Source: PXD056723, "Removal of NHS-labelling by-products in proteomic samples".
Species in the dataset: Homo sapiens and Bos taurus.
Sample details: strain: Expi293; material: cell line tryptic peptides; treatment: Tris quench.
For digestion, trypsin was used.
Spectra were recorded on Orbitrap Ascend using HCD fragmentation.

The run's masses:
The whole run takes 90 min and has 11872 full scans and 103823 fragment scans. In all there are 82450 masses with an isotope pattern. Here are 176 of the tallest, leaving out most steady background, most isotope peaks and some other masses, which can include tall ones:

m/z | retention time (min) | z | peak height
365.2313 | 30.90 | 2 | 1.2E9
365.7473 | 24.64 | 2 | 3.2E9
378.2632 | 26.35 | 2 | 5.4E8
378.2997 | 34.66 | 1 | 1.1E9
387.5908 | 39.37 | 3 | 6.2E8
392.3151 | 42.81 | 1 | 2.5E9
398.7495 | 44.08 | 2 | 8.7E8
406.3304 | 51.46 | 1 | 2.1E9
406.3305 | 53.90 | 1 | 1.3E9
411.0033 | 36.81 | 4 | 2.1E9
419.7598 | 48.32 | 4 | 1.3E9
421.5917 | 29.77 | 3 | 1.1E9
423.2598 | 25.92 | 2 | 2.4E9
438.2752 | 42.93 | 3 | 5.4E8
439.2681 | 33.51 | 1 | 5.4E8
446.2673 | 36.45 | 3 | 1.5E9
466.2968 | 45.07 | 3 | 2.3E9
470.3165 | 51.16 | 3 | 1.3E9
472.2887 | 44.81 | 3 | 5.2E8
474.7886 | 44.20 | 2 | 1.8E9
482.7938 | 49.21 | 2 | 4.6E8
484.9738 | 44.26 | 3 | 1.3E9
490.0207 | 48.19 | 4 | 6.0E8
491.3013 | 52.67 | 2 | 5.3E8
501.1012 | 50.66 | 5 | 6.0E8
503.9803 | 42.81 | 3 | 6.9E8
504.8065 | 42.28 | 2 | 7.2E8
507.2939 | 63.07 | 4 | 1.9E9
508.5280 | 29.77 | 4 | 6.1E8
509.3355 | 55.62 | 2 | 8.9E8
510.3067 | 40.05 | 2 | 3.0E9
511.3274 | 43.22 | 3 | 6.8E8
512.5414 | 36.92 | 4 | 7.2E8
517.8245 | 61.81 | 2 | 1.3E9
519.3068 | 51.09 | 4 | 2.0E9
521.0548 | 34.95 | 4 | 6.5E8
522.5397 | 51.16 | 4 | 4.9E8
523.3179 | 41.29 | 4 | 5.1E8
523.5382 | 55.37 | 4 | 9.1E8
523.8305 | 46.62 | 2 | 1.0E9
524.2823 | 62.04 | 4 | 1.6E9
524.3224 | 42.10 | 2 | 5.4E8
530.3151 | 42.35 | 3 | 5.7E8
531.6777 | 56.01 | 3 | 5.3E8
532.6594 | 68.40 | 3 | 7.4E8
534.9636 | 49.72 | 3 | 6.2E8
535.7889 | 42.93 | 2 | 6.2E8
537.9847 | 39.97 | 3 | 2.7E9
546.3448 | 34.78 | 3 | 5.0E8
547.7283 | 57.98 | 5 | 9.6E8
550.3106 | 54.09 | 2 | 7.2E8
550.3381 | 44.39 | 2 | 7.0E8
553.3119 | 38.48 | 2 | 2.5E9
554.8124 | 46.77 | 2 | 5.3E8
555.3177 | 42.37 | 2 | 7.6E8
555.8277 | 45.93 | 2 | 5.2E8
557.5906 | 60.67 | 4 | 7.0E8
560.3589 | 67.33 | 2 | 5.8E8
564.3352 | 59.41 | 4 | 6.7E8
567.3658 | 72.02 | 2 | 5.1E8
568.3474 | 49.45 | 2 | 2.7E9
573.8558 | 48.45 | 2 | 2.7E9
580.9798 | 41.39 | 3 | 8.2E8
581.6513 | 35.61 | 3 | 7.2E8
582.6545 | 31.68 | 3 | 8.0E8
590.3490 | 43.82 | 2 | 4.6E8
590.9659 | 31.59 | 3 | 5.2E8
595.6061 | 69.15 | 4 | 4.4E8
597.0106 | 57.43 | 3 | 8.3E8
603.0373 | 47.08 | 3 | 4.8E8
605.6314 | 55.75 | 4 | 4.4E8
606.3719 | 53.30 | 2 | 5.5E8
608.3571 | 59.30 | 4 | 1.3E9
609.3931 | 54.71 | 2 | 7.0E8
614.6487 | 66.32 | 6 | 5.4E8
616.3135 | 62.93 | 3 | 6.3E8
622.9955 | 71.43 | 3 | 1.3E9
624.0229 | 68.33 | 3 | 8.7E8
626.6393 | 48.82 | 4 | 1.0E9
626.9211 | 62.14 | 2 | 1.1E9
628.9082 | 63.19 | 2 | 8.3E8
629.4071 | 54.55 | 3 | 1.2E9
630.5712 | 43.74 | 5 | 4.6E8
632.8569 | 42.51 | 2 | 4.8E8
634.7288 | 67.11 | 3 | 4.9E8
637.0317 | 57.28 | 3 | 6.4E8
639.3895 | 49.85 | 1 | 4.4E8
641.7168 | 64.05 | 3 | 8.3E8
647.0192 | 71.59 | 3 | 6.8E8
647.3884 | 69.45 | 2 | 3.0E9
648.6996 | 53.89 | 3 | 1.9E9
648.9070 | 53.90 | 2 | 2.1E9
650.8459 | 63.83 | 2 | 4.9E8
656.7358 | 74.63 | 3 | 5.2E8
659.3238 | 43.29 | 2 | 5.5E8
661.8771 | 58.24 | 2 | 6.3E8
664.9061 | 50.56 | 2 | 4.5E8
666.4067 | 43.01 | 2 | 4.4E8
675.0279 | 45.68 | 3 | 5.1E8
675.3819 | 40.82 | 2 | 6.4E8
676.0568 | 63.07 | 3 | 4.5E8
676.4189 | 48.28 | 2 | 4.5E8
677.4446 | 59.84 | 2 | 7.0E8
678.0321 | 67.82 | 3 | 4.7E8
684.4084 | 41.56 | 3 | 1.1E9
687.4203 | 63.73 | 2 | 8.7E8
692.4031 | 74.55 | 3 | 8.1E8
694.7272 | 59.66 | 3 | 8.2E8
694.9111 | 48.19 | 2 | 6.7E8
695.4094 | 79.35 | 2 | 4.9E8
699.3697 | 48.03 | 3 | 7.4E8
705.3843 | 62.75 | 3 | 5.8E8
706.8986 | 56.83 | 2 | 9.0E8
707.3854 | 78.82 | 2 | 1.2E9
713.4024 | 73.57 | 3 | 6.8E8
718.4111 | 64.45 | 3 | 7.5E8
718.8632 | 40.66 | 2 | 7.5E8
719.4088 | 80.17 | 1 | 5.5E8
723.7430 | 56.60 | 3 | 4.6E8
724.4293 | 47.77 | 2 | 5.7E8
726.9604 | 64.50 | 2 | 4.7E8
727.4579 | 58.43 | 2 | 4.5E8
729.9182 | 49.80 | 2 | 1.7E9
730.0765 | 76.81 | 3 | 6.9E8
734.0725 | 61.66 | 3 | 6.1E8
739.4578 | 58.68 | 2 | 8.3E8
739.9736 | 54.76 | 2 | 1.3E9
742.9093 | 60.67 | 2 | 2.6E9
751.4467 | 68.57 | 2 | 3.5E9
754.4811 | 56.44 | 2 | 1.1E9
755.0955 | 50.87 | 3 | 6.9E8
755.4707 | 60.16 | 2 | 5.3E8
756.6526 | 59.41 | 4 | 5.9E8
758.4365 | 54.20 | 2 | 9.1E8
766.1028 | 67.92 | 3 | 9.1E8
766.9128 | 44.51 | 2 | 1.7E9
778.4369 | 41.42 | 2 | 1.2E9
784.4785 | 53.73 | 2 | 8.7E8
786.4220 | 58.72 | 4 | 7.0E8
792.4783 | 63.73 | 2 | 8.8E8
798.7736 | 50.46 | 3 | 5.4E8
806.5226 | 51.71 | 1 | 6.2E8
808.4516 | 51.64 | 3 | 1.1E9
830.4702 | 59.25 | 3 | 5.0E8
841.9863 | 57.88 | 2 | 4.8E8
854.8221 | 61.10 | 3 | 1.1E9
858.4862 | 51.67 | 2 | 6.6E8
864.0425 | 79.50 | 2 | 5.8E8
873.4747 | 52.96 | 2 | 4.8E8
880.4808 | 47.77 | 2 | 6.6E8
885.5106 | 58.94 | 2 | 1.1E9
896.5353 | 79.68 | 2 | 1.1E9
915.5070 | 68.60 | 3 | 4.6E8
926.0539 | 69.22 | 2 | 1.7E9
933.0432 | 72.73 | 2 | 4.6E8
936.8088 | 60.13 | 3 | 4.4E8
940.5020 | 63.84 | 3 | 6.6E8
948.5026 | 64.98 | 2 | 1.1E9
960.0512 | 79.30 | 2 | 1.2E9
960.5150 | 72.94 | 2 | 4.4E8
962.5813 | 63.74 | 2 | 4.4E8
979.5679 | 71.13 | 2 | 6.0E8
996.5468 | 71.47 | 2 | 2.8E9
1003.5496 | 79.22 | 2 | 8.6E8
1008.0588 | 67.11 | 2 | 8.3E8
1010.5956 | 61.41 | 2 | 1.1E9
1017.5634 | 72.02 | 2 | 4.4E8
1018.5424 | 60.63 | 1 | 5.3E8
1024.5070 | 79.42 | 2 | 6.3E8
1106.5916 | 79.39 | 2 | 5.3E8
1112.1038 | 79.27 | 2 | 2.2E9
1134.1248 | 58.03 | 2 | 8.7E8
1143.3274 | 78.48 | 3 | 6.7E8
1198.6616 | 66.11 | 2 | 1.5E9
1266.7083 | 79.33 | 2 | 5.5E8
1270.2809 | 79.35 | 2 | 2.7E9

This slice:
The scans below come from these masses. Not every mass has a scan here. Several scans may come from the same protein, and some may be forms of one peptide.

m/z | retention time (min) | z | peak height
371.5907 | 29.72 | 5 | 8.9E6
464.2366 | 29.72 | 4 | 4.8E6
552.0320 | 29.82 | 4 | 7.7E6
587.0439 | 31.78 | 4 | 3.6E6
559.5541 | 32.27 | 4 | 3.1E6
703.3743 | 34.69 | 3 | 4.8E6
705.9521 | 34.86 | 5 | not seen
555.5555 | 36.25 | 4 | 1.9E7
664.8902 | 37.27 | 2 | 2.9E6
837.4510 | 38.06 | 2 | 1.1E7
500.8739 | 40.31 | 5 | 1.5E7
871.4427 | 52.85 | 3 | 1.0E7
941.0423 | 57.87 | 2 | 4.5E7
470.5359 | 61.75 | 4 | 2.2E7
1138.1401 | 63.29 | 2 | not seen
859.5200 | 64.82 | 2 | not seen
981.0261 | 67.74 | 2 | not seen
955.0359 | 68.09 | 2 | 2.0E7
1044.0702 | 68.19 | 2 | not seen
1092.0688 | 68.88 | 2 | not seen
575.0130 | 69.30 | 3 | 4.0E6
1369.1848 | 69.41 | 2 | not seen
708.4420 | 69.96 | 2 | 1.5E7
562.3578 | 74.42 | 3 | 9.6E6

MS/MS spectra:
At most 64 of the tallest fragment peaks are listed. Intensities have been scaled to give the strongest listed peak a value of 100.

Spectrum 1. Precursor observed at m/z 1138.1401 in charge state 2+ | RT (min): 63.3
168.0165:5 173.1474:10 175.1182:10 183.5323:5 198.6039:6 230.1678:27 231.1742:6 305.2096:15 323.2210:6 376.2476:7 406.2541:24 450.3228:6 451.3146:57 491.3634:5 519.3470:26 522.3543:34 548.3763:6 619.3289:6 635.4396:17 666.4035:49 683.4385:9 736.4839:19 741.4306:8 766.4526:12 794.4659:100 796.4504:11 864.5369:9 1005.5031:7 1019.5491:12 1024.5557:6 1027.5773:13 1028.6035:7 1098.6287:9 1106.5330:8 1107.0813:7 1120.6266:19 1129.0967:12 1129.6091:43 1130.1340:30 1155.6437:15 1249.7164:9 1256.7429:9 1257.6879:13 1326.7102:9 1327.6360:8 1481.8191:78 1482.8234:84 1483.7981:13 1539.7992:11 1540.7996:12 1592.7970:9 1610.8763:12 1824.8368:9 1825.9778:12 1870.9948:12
Match: [TMTpro]-TLFQPQTGAYQTLAK[TMTpro]
P(correct): 99%
Fragment annotation: 305.2096 = whole tag, 406.2541 = b1, 451.3146 = y1, 519.3470 = b2, 522.3543 = y2, 635.4396 = y3, 666.4035 = b3, 736.4839 = y4, 741.4306 = y11++, 794.4659 = b4, 796.4504 = y12-H2O++, 864.5369 = y5, 1098.6287 = y7, 1120.6266 = b7, 1129.6091 = p-NH3++, 1155.6437 = y8, 1481.8191 = y11, 1482.8234 = y11 isotope, 1539.7992 = b11, 1540.7996 = b11 isotope

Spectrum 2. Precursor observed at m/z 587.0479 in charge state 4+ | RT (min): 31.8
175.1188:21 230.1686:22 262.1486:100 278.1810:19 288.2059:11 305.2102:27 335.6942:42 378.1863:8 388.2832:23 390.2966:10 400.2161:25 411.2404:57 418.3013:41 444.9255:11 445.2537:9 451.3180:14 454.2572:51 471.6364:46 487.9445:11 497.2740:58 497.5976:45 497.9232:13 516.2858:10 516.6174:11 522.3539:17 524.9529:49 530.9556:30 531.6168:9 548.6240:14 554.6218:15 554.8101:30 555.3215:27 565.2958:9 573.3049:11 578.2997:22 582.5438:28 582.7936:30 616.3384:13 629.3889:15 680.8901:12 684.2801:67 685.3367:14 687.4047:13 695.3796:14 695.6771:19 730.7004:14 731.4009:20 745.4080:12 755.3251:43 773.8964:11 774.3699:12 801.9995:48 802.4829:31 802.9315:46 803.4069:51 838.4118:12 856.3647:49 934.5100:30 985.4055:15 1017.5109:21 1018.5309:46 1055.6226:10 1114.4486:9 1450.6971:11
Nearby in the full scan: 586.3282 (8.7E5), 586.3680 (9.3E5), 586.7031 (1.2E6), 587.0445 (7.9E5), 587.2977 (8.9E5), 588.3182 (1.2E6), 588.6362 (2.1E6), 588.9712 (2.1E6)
Match: [TMTpro]-LHDEK[TMTpro]EETAGSYDSR
P(correct): 99%
Fragment annotation: 175.1188 = y1, 262.1486 = y2, 278.1810 = b2++, 305.2102 = whole tag, 335.6942 = b3++, 390.2966 = a1, 400.2161 = b4++, 411.2404 = b5+++, 418.3013 = b1, 454.2572 = b6+++, 497.2740 = b7+++, 530.9556 = b8+++, 582.5438 = p-H2O++++, 582.7936 = p-NH3++++, 680.8901 = b6++, 745.4080 = b7++, 755.3251 = y7, 773.8964 = y11++, 838.4118 = y12++, 856.3647 = y8, 985.4055 = y9, 1114.4486 = y10

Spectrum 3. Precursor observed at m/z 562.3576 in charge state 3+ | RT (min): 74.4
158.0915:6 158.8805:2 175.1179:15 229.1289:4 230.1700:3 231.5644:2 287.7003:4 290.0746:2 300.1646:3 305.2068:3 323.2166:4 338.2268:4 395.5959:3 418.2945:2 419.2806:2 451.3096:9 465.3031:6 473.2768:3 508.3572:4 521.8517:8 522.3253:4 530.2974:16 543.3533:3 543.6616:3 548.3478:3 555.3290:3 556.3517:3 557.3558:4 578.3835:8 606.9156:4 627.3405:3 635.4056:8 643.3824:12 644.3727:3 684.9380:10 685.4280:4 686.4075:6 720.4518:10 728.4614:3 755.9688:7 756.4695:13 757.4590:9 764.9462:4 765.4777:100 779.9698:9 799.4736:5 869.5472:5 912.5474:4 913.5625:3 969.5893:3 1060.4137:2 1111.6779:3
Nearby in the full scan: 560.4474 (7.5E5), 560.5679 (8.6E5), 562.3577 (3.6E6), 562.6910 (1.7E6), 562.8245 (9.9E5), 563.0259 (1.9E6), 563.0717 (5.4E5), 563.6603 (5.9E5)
Match: [TMTpro]-LRELLIIGGVAAR
P(correct): 99%
Fragment annotation: 158.0915 = y1-NH3, 175.1179 = y1, 229.1289 = y2-NH3, 287.7003 = b2++, 300.1646 = y3-NH3, 418.2945 = b1, 465.3031 = b5++, 473.2768 = y5, 521.8517 = b6++, 530.2974 = y6, 556.3517 = y11++, 578.3835 = b7++, 635.4056 = b9++, 643.3824 = y7, 684.9380 = b10++, 685.4280 = b3-H2O, 686.4075 = b3-NH3, 720.4518 = b11++, 755.9688 = b12++, 756.4695 = y8, 869.5472 = y9, 1111.6779 = y11

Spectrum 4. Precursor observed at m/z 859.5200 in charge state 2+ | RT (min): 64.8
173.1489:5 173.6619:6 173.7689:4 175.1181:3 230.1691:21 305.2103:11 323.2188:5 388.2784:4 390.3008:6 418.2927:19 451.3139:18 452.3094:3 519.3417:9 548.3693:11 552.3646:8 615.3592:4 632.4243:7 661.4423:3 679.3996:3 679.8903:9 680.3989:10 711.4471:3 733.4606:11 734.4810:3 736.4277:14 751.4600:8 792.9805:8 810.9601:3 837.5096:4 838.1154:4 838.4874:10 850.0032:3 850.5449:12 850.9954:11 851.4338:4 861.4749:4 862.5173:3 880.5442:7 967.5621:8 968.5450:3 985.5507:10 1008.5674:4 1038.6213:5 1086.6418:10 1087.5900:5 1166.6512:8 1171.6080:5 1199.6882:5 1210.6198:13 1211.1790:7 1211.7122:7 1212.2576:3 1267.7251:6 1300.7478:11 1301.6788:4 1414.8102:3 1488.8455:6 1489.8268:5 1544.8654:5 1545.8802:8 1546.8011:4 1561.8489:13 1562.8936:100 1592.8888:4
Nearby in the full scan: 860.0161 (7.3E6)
Match: [TMTpro]-LTLTFSAQTK[TMTpro]
P(correct): 90%
Fragment annotation: 305.2103 = whole tag, 390.3008 = a1, 418.2927 = b1, 451.3139 = y1, 519.3417 = b2, 552.3646 = y2, 632.4243 = b3, 733.4606 = y4-H2O, 751.4600 = y4, 838.4874 = y5, 850.9954 = p-NH3++, 862.5173 = b5-H2O, 880.5442 = b5, 967.5621 = b6, 968.5450 = y6-NH3, 985.5507 = y6, 1038.6213 = b7, 1166.6512 = b8, 1199.6882 = y8, 1267.7251 = b9, 1300.7478 = y9

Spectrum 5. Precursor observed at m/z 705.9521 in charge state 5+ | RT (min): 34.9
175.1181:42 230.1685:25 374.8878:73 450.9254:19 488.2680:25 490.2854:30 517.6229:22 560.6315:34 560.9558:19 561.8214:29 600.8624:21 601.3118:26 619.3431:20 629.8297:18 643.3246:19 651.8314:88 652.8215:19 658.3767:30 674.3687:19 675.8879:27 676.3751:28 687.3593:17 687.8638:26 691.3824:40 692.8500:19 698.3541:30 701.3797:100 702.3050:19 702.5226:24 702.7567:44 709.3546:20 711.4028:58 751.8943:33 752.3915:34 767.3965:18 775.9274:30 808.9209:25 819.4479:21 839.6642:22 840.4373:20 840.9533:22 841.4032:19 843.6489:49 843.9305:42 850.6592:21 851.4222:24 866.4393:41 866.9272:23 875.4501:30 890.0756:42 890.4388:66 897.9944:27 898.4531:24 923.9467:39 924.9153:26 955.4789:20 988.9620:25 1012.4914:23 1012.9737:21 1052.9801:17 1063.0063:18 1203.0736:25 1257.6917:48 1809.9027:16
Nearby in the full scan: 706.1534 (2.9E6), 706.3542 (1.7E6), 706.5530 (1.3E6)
Match: [TMTpro]-ASNGNARPETVTNDDEEALDEETK[TMTpro]RR
P(correct): 99%
Fragment annotation: 175.1181 = y1, 374.8878 = y6+++, 450.9254 = y8+++, 488.2680 = b7++, 517.6229 = y10+++, 560.6315 = y11+++, 561.8214 = y6++, 601.3118 = b9++, 619.3431 = y7++, 643.3246 = b10-NH3++, 651.8314 = b10++, 675.8879 = y8++, 692.8500 = b11-NH3++, 701.3797 = b11++, 711.4028 = y9++, 751.8943 = b12++, 752.3915 = b12++ isotope, 775.9274 = y10++, 808.9209 = b13++, 840.4373 = y11++, 866.4393 = b14++, 923.9467 = b15++, 955.4789 = y13++, 1012.4914 = y14++, 1052.9801 = b17++, 1063.0063 = y15++

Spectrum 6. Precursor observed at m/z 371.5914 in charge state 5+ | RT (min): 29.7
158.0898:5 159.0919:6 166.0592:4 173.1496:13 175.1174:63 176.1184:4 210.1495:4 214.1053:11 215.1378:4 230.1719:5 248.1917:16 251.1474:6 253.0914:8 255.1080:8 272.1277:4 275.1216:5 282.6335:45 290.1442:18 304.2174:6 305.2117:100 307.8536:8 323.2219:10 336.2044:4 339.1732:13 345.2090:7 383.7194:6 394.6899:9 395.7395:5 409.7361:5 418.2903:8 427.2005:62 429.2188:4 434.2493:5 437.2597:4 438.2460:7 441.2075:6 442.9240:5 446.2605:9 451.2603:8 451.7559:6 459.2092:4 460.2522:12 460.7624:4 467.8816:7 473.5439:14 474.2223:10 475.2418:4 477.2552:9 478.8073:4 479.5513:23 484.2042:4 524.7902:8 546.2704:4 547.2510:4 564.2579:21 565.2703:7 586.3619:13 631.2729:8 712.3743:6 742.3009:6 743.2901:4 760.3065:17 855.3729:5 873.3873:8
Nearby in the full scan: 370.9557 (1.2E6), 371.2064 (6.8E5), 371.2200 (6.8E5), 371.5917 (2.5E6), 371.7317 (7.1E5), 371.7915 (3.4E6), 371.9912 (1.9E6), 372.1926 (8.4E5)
Match: [TMTpro]-LDRETEELHHDR
P(correct): 99%
Fragment annotation: 158.0898 = y1-NH3, 175.1174 = y1, 176.1184 = y1 isotope, 214.1053 = y3++, 251.1474 = int LH, 253.0914 = int HD, 272.1277 = y2-H2O, 275.1216 = int HH, 282.6335 = y4++, 290.1442 = y2, 305.2117 = whole tag, 336.2044 = b3-H2O++, 339.1732 = y5++, 345.2090 = b3++, 394.6899 = y6-H2O++, 409.7361 = b4++, 418.2903 = b1, 427.2005 = y3, 441.2075 = y10+++, 451.2603 = b5-H2O++, 459.2092 = y7-H2O++, 460.2522 = b5++, 479.5513 = y11+++, 564.2579 = y4

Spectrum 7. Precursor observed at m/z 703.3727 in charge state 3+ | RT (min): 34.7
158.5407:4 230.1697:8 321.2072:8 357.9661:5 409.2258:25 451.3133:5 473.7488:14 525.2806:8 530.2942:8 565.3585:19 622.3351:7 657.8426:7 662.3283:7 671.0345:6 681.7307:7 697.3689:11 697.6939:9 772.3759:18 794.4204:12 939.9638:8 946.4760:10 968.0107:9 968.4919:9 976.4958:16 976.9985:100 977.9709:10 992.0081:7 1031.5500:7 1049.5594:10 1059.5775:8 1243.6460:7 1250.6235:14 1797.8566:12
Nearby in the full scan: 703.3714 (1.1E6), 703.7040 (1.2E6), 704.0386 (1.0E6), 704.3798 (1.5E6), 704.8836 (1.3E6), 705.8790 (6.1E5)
Match: [TMTpro]-GRSPDELPSAGGDGGK[TMTpro]
P(correct): 90%
Fragment annotation: 409.2258 = b5++, 451.3133 = y1, 473.7488 = b6++, 525.2806 = y9++, 530.2942 = b7++, 565.3585 = y3, 622.3351 = b9++, 657.8426 = b10++, 697.3689 = p-H2O+++, 697.6939 = p-NH3+++, 772.3759 = b13++, 794.4204 = y6, 946.4760 = b6, 1031.5500 = y9-H2O, 1049.5594 = y9, 1059.5775 = b7, 1243.6460 = b9

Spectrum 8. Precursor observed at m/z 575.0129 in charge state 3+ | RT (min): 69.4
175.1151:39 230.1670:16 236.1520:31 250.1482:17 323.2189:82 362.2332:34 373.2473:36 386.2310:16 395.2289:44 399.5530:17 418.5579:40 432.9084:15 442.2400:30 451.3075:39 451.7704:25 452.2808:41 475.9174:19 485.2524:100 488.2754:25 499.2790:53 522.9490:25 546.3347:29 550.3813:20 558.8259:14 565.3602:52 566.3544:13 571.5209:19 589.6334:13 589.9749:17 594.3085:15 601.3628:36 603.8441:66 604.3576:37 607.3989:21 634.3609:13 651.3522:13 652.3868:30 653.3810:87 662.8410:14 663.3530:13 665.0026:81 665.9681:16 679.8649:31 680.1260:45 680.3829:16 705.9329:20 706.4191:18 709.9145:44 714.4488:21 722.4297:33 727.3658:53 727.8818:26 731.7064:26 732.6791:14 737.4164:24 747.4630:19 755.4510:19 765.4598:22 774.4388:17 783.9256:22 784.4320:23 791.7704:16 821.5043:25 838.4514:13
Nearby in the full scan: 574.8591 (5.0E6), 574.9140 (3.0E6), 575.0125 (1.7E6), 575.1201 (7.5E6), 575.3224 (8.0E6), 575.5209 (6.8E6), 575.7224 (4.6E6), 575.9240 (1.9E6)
Match: [TMTpro]-FLSHLVDGVK[TMTpro]
P(correct): 99%
Fragment annotation: 386.2310 = b4-H2O++, 395.2289 = b4++, 451.3075 = y1, 451.7704 = b5++, 452.2808 = b1, 550.3813 = y2, 558.8259 = b7++, 565.3602 = b2, 607.3989 = y3, 652.3868 = b3, 722.4297 = y4, 821.5043 = y5

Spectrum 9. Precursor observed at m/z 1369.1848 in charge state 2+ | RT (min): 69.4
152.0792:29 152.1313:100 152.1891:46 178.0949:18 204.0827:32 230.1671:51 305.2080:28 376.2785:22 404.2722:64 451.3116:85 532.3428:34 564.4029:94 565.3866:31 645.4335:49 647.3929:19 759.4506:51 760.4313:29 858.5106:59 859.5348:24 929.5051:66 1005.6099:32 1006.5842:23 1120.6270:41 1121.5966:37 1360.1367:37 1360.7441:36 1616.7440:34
Match: [TMTpro]-VQLNVFDEQGEEDSYDLK[TMTpro] as its M+1 isotope
P(correct): 90%
Fragment annotation: 451.3116 = y1, 532.3428 = b2, 564.4029 = y2, 645.4335 = b3, 1005.6099 = b6, 1120.6270 = b7, 1616.7440 = y11

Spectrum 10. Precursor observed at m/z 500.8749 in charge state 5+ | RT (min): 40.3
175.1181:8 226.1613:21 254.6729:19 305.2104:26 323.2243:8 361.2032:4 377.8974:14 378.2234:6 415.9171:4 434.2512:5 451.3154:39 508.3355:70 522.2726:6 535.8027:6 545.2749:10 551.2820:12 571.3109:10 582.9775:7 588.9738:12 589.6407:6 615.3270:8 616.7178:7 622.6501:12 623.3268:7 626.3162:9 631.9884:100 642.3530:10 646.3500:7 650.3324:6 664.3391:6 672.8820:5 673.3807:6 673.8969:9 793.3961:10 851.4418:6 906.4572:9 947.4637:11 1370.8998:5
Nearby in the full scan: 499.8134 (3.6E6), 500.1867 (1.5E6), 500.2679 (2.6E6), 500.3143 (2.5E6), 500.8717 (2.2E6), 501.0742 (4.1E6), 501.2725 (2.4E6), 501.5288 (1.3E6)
Match: [TMTpro]-ETEELHHDRVTLEVGK[TMTpro]
P(correct): 99%
Fragment annotation: 226.1613 = y1++, 254.6729 = y2++, 305.2104 = whole tag, 434.2512 = b1, 451.3154 = y1, 508.3355 = y2, 522.2726 = b6++, 551.2820 = b11+++, 588.9738 = b12+++, 631.9884 = b13+++, 664.3391 = b3, 793.3961 = b4, 906.4572 = b5, 947.4637 = b13++

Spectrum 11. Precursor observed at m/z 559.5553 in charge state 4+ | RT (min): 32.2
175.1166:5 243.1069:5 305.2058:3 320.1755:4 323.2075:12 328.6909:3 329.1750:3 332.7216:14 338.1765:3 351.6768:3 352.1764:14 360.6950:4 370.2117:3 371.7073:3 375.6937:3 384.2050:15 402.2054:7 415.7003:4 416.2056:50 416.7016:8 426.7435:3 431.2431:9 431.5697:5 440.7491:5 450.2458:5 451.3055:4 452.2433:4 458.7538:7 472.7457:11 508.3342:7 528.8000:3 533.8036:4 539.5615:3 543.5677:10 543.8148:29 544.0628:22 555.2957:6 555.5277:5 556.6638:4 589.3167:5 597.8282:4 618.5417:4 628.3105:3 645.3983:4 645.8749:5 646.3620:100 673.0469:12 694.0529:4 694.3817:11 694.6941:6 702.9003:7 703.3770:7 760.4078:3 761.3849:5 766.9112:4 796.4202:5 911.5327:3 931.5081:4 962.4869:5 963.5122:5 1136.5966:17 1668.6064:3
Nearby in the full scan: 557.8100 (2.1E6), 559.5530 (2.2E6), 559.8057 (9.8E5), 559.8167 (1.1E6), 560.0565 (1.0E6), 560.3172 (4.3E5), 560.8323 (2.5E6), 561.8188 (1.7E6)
Match: [TMTpro]-M[Oxidation]HNQIPQVTSDGK[TMTpro]R
P(correct): 99%
Fragment annotation: 175.1166 = y1, 243.1069 = int NQ, 332.7216 = y3++, 352.1764 = b3++, 416.2056 = b4++, 431.2431 = y9+++, 452.2433 = b1, 472.7457 = b5++, 533.8036 = y7++, 555.2957 = p-NH3++++, 589.3167 = y8-NH3++, 597.8282 = y8++, 646.3620 = y9++, 694.3817 = y10-NH3++, 702.9003 = y10++

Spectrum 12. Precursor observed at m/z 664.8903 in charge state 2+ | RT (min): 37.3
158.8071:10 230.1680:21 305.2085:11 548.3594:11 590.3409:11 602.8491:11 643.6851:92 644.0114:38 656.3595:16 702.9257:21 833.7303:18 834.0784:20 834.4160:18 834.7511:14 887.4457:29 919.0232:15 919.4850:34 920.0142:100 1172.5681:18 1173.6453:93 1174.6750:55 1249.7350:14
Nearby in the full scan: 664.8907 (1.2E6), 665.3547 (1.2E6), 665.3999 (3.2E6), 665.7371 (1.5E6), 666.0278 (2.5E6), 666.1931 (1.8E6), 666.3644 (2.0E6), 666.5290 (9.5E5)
Match: none found

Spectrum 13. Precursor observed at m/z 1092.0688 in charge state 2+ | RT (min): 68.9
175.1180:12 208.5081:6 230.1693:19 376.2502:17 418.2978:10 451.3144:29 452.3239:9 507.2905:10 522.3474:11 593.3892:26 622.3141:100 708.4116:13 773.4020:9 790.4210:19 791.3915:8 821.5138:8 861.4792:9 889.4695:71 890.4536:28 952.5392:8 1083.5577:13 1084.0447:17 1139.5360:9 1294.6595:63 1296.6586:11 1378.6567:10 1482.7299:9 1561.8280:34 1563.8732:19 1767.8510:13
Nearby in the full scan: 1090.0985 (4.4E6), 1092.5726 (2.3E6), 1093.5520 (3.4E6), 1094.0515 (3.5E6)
Match: [TMTpro]-AMDPAVPNMMIDAAK[TMTpro]
P(correct): 99%
Fragment annotation: 376.2502 = b1, 451.3144 = y1, 507.2905 = b2, 522.3474 = y2, 593.3892 = y3, 622.3141 = b3, 708.4116 = y4, 790.4210 = b5, 821.5138 = y5, 861.4792 = a6, 889.4695 = b6, 952.5392 = y6, 1083.5577 = p-NH3++, 1294.6595 = y9, 1561.8280 = y12

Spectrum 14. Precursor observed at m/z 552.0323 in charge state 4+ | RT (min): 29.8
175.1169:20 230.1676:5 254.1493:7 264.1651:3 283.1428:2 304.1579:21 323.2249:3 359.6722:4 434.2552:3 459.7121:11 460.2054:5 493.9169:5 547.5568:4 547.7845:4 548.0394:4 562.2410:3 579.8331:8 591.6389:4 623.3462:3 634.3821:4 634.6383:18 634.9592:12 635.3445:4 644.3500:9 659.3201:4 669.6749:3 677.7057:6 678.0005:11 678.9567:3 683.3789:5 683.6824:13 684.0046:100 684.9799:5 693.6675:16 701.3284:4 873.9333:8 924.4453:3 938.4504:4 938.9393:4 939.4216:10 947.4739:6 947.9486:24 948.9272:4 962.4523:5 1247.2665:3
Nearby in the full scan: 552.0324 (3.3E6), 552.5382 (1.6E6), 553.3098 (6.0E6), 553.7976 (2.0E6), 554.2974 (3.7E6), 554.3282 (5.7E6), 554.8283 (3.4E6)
Match: [TMTpro]-EYEK[TMTpro]EAEREEER
P(correct): 99%
Fragment annotation: 175.1169 = y1, 304.1579 = y2, 359.6722 = y5++, 434.2552 = b1, 459.7121 = y7++, 562.2410 = y4, 579.8331 = b4++, 591.6389 = b9+++, 635.3445 = b5-H2O++, 644.3500 = b5++

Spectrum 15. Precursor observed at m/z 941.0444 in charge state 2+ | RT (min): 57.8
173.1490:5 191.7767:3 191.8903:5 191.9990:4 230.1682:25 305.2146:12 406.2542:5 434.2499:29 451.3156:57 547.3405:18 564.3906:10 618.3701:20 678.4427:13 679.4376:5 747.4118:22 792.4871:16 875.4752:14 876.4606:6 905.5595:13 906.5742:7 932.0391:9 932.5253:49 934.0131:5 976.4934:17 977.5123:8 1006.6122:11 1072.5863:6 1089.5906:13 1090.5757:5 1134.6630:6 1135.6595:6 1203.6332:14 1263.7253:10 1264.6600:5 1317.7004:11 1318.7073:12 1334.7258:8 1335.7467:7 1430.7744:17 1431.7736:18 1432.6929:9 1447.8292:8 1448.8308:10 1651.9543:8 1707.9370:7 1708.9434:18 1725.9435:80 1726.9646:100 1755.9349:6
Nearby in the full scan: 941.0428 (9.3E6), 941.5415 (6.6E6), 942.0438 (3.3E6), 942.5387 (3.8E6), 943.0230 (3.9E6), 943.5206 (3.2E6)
Match: [TMTpro]-ELAEQTLNNIK[TMTpro]
P(correct): 99%
Fragment annotation: 406.2542 = a1, 434.2499 = b1, 451.3156 = y1, 547.3405 = b2, 564.3906 = y2, 618.3701 = b3, 678.4427 = y3, 747.4118 = b4, 792.4871 = y4, 875.4752 = b5, 905.5595 = y5, 932.0391 = p-H2O++, 932.5253 = p-NH3++, 1006.6122 = y6, 1072.5863 = b7-NH3, 1089.5906 = b7, 1134.6630 = y7, 1135.6595 = y7 isotope, 1203.6332 = b8, 1263.7253 = y8, 1317.7004 = b9, 1318.7073 = b9 isotope, 1334.7258 = y9, 1430.7744 = b10, 1431.7736 = b10 isotope, 1447.8292 = y10, 1448.8308 = y10 isotope

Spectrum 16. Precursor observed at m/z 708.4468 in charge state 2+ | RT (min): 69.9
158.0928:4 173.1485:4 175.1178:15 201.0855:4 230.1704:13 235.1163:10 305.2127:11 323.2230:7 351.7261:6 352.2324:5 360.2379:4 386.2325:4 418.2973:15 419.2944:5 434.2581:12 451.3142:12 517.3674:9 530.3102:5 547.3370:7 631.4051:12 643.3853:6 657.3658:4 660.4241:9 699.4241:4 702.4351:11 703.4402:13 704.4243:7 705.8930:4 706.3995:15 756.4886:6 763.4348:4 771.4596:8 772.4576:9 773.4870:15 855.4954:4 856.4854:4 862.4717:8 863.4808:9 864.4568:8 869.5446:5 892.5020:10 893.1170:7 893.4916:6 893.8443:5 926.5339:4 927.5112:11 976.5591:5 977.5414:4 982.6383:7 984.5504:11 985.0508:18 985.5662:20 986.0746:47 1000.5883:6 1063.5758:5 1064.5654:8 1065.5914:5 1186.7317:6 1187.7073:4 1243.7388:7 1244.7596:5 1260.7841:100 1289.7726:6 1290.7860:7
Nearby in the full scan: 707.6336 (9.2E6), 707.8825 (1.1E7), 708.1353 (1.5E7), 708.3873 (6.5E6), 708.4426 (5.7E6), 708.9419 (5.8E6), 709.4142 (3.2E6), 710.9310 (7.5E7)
Against scan 3, the neutral mass is about 269.17 Da lighter. Recurring here: that scan's y1, y6, y7 and y9.
Match: [TMTpro]-ELLIIGGVAAR
P(correct): 65%
Next best: none of these [35%]
Fragment annotation: 158.0928 = y1-NH3, 175.1178 = y1, 305.2127 = whole tag, 434.2581 = b1, 530.3102 = y6, 547.3370 = b2, 643.3853 = y7, 660.4241 = b3, 869.5446 = y9, 982.6383 = y10

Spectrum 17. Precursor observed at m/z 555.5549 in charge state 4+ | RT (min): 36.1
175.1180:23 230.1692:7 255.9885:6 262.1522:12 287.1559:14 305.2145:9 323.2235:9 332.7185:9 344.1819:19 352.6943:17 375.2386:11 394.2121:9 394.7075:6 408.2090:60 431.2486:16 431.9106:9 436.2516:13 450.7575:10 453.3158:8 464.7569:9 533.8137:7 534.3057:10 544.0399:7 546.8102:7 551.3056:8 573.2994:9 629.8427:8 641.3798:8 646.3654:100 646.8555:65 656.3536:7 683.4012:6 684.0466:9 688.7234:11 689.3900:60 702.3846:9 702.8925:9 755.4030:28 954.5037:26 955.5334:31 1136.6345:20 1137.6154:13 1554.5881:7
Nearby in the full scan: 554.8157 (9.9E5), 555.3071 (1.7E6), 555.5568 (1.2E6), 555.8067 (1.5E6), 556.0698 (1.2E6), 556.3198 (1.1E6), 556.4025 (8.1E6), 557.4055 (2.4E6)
Compared with scan 11, this peptide measures about 16.00 Da lighter. Shared peaks include scan 11's y1, y3++, y7++, y9++ and y9+++. Moved by the same mass, divided by the ion's charge: that scan's b1 to 436.2516, b3++ to 344.1819, b4++ to 408.2090, b5++ to 464.7569.
Match: [TMTpro]-MHNQIPQVTSDGK[TMTpro]R
P(correct): 99%
Fragment annotation: 175.1180 = y1, 287.1559 = b2++, 305.2145 = whole tag, 332.7185 = y3++, 344.1819 = b3++, 408.2090 = b4++, 431.2486 = y9+++, 436.2516 = b1, 464.7569 = b5++, 533.8137 = y7++, 551.3056 = p-NH3++++, 646.3654 = y9++

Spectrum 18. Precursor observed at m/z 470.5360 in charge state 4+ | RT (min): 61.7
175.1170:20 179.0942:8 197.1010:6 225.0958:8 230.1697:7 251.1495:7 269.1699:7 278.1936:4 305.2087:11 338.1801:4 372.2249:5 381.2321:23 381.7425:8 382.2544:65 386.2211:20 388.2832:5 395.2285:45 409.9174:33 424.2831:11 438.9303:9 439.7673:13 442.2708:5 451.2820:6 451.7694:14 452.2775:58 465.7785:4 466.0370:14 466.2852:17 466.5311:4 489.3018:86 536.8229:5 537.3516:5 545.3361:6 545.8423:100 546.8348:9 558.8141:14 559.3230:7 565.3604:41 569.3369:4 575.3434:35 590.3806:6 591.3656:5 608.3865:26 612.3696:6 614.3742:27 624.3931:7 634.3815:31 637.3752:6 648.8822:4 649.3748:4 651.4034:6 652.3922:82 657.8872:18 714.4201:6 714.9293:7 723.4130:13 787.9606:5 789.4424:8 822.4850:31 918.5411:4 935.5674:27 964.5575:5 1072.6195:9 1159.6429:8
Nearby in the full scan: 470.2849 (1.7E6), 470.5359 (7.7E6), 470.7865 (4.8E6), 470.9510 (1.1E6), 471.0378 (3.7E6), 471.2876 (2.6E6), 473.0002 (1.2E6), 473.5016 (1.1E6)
Relative to scan 8, this peptide measures about 156.10 Da heavier. The peaks in common include that scan's b1, b2, b3, b4++, b5++ and b7++.
Match: [TMTpro]-FLSHLVDGVK[TMTpro]R
P(correct): 99%
Fragment annotation: 175.1170 = y1, 197.1010 = int SH-CO, 225.0958 = int SH, 251.1495 = int HL, 305.2087 = whole tag, 338.1801 = int LSH, 382.2544 = y4++, 386.2211 = b4-H2O++, 395.2285 = b4++, 409.9174 = y8+++, 424.2831 = a1, 438.9303 = y9+++, 439.7673 = y5++, 451.7694 = b5++, 452.2775 = b1, 466.0370 = p-H2O++++, 466.2852 = p-H2O++++ isotope, 489.3018 = y6++, 545.8423 = y7++, 558.8141 = b7++, 565.3604 = b2, 614.3742 = y8++, 624.3931 = a3, 634.3815 = b3-H2O, 648.8822 = y9-H2O++, 649.3748 = y9-NH3++, 652.3922 = b3, 657.8872 = y9++, 789.4424 = b4

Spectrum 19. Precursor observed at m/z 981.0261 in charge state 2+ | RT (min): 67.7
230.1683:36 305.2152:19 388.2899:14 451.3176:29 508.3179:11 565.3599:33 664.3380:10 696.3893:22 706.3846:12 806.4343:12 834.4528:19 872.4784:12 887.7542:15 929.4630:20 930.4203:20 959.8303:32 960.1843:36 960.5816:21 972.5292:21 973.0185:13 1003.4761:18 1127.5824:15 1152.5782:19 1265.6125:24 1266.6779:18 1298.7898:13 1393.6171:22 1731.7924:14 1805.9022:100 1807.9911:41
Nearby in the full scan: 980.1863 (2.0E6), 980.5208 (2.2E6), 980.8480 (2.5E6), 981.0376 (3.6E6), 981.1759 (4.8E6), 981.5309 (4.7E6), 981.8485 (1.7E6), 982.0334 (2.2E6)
Match: [TMTpro]-TEEGLGFNIMGGK[TMTpro]
P(correct): 85%
Next best: none of these [15%]
Fragment annotation: 305.2152 = whole tag, 451.3176 = y1, 565.3599 = y3, 664.3380 = b3, 834.4528 = b5, 1152.5782 = b8

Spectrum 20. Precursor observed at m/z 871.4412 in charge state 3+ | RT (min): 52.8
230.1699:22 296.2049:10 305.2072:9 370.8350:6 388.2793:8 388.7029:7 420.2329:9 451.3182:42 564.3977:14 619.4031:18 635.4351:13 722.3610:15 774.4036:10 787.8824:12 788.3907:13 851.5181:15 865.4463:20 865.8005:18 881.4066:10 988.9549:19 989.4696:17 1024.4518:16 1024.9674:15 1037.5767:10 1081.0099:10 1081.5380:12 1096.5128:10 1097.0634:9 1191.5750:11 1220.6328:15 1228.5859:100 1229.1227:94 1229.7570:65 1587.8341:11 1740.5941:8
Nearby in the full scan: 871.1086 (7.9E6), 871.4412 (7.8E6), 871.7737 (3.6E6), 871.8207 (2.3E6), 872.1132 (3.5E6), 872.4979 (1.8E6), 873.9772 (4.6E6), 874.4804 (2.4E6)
Match: [TMTpro]-DNTRPGANSPEMWSEAIK[TMTpro] as its M+1 isotope
P(correct): 85%
Next best: none of these [15%]
Fragment annotation: 451.3182 = y1, 564.3977 = y2, 635.4351 = y3, 722.3610 = b11++, 774.4036 = b4-NH3, 787.8824 = b12++, 788.3907 = b12++ isotope, 851.5181 = y5, 865.4463 = p-NH3+++, 988.9549 = b15++, 1037.5767 = y6, 1081.0099 = b17++

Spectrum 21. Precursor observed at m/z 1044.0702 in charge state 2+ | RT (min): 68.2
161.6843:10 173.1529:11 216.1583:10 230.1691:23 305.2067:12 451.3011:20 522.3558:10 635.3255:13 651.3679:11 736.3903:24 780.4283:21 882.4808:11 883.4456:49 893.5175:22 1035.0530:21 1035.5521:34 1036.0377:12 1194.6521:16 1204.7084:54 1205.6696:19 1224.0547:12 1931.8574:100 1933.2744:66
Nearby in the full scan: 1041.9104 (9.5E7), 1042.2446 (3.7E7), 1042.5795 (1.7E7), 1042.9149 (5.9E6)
Match: [TMTpro]-NSETFPTILEEAK[TMTpro]
P(correct): 99%
Fragment annotation: 522.3558 = y2, 635.3255 = b3, 736.3903 = b4, 780.4283 = y4, 883.4456 = b5, 893.5175 = y5, 1035.5521 = p-NH3++, 1194.6521 = b8, 1204.7084 = y8

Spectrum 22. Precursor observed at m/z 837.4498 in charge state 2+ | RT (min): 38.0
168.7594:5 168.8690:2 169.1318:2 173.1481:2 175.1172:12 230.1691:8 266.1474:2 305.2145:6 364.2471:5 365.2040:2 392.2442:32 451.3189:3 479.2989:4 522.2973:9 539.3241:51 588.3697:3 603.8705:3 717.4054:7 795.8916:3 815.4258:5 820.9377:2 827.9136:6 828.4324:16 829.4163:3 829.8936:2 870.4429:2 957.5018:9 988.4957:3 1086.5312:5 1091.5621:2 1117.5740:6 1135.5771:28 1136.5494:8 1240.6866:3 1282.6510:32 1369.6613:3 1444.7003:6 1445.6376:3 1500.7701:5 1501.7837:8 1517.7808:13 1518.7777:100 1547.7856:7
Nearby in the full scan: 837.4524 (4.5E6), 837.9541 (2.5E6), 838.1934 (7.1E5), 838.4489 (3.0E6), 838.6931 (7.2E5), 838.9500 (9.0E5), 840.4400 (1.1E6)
Match: [TMTpro]-SPVESTTEPPAVR
P(correct): 90%
Fragment annotation: 175.1172 = y1, 266.1474 = int PPA, 305.2145 = whole tag, 364.2471 = a1, 392.2442 = b1, 522.2973 = y5-NH3, 539.3241 = y5, 588.3697 = b3, 717.4054 = b4, 828.4324 = p-H2O++, 957.5018 = y9, 1086.5312 = y10, 1117.5740 = b8-H2O, 1135.5771 = b8, 1282.6510 = y12

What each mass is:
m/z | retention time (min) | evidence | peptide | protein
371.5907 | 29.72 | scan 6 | [TMTpro]-LDRETEELHHDR | EDF1
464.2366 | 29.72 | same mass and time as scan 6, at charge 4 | [TMTpro]-LDRETEELHHDR | EDF1
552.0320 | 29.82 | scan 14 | [TMTpro]-EYEK[TMTpro]EAEREEER | RBM25
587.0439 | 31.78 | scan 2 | [TMTpro]-LHDEK[TMTpro]EETAGSYDSR | DIAPH1
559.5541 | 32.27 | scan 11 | [TMTpro]-M[Oxidation]HNQIPQVTSDGK[TMTpro]R | DDX1
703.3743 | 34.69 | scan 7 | [TMTpro]-GRSPDELPSAGGDGGK[TMTpro] | DIAPH1
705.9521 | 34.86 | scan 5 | [TMTpro]-ASNGNARPETVTNDDEEALDEETK[TMTpro]RR | RBM25
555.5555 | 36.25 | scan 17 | [TMTpro]-MHNQIPQVTSDGK[TMTpro]R | DDX1
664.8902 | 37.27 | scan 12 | unknown | -
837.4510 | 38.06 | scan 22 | [TMTpro]-SPVESTTEPPAVR | SEC24C
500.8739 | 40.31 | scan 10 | [TMTpro]-ETEELHHDRVTLEVGK[TMTpro] | EDF1
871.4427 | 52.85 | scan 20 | [TMTpro]-DNTRPGANSPEMWSEAIK[TMTpro] as its M+1 isotope | DDX1
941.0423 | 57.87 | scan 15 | [TMTpro]-ELAEQTLNNIK[TMTpro] | DDX1
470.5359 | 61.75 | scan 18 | [TMTpro]-FLSHLVDGVK[TMTpro]R | XPO7
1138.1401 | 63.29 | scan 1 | [TMTpro]-TLFQPQTGAYQTLAK[TMTpro] | SEC24C
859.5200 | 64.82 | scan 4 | [TMTpro]-LTLTFSAQTK[TMTpro] | DIAPH1
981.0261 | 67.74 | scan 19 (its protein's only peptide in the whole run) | [TMTpro]-TEEGLGFNIMGGK[TMTpro] | LIN7C (rests on one peptide)
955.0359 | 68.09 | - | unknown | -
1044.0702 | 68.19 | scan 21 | [TMTpro]-NSETFPTILEEAK[TMTpro] | DIAPH1
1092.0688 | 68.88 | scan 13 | [TMTpro]-AMDPAVPNMMIDAAK[TMTpro] | DIAPH1
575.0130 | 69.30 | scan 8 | [TMTpro]-FLSHLVDGVK[TMTpro] | XPO7
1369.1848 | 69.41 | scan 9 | [TMTpro]-VQLNVFDEQGEEDSYDLK[TMTpro] as its M+1 isotope | DIAPH1
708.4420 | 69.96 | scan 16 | [TMTpro]-ELLIIGGVAAR (uncertain) | DDX1, if the peptide is right
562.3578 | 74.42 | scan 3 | [TMTpro]-LRELLIIGGVAAR | DDX1

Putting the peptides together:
- Scans 1 and 22: 2 peptides of Protein transport protein Sec24C (SEC24C, P53992). These scans cover residues 671-685 and 957-969 of its 1094 residues.
- Scans 2, 4, 7, 9, 13 and 21: 6 peptides of Protein diaphanous homolog 1 (DIAPH1, O60610). These scans cover residues 20-35, 198-212, 247-261, 360-377, 815-824 and 1253-1265 of its 1272 residues.
- Scans 3, 11, 15, 17 and 20: 4 peptides of ATP-dependent RNA helicase DDX1 (DDX1, Q92499). These scans cover residues 297-307, 318-330, 387-400 and 473-490 of its 740 residues. Scan 16 may belong here too.
- Scans 5 and 14: 2 peptides of RNA-binding protein 25 (RBM25, P49756). These scans cover residues 178-203 and 474-485 of its 843 residues.
- Scans 6 and 10: 2 peptides of Endothelial differentiation-related factor 1 (EDF1, O60869). These scans cover residues 61-79 of its 148 residues.
- Scans 8 and 18: 2 peptides of Exportin-7 (XPO7, Q9UIA9). These scans cover residues 303-313 of its 1087 residues.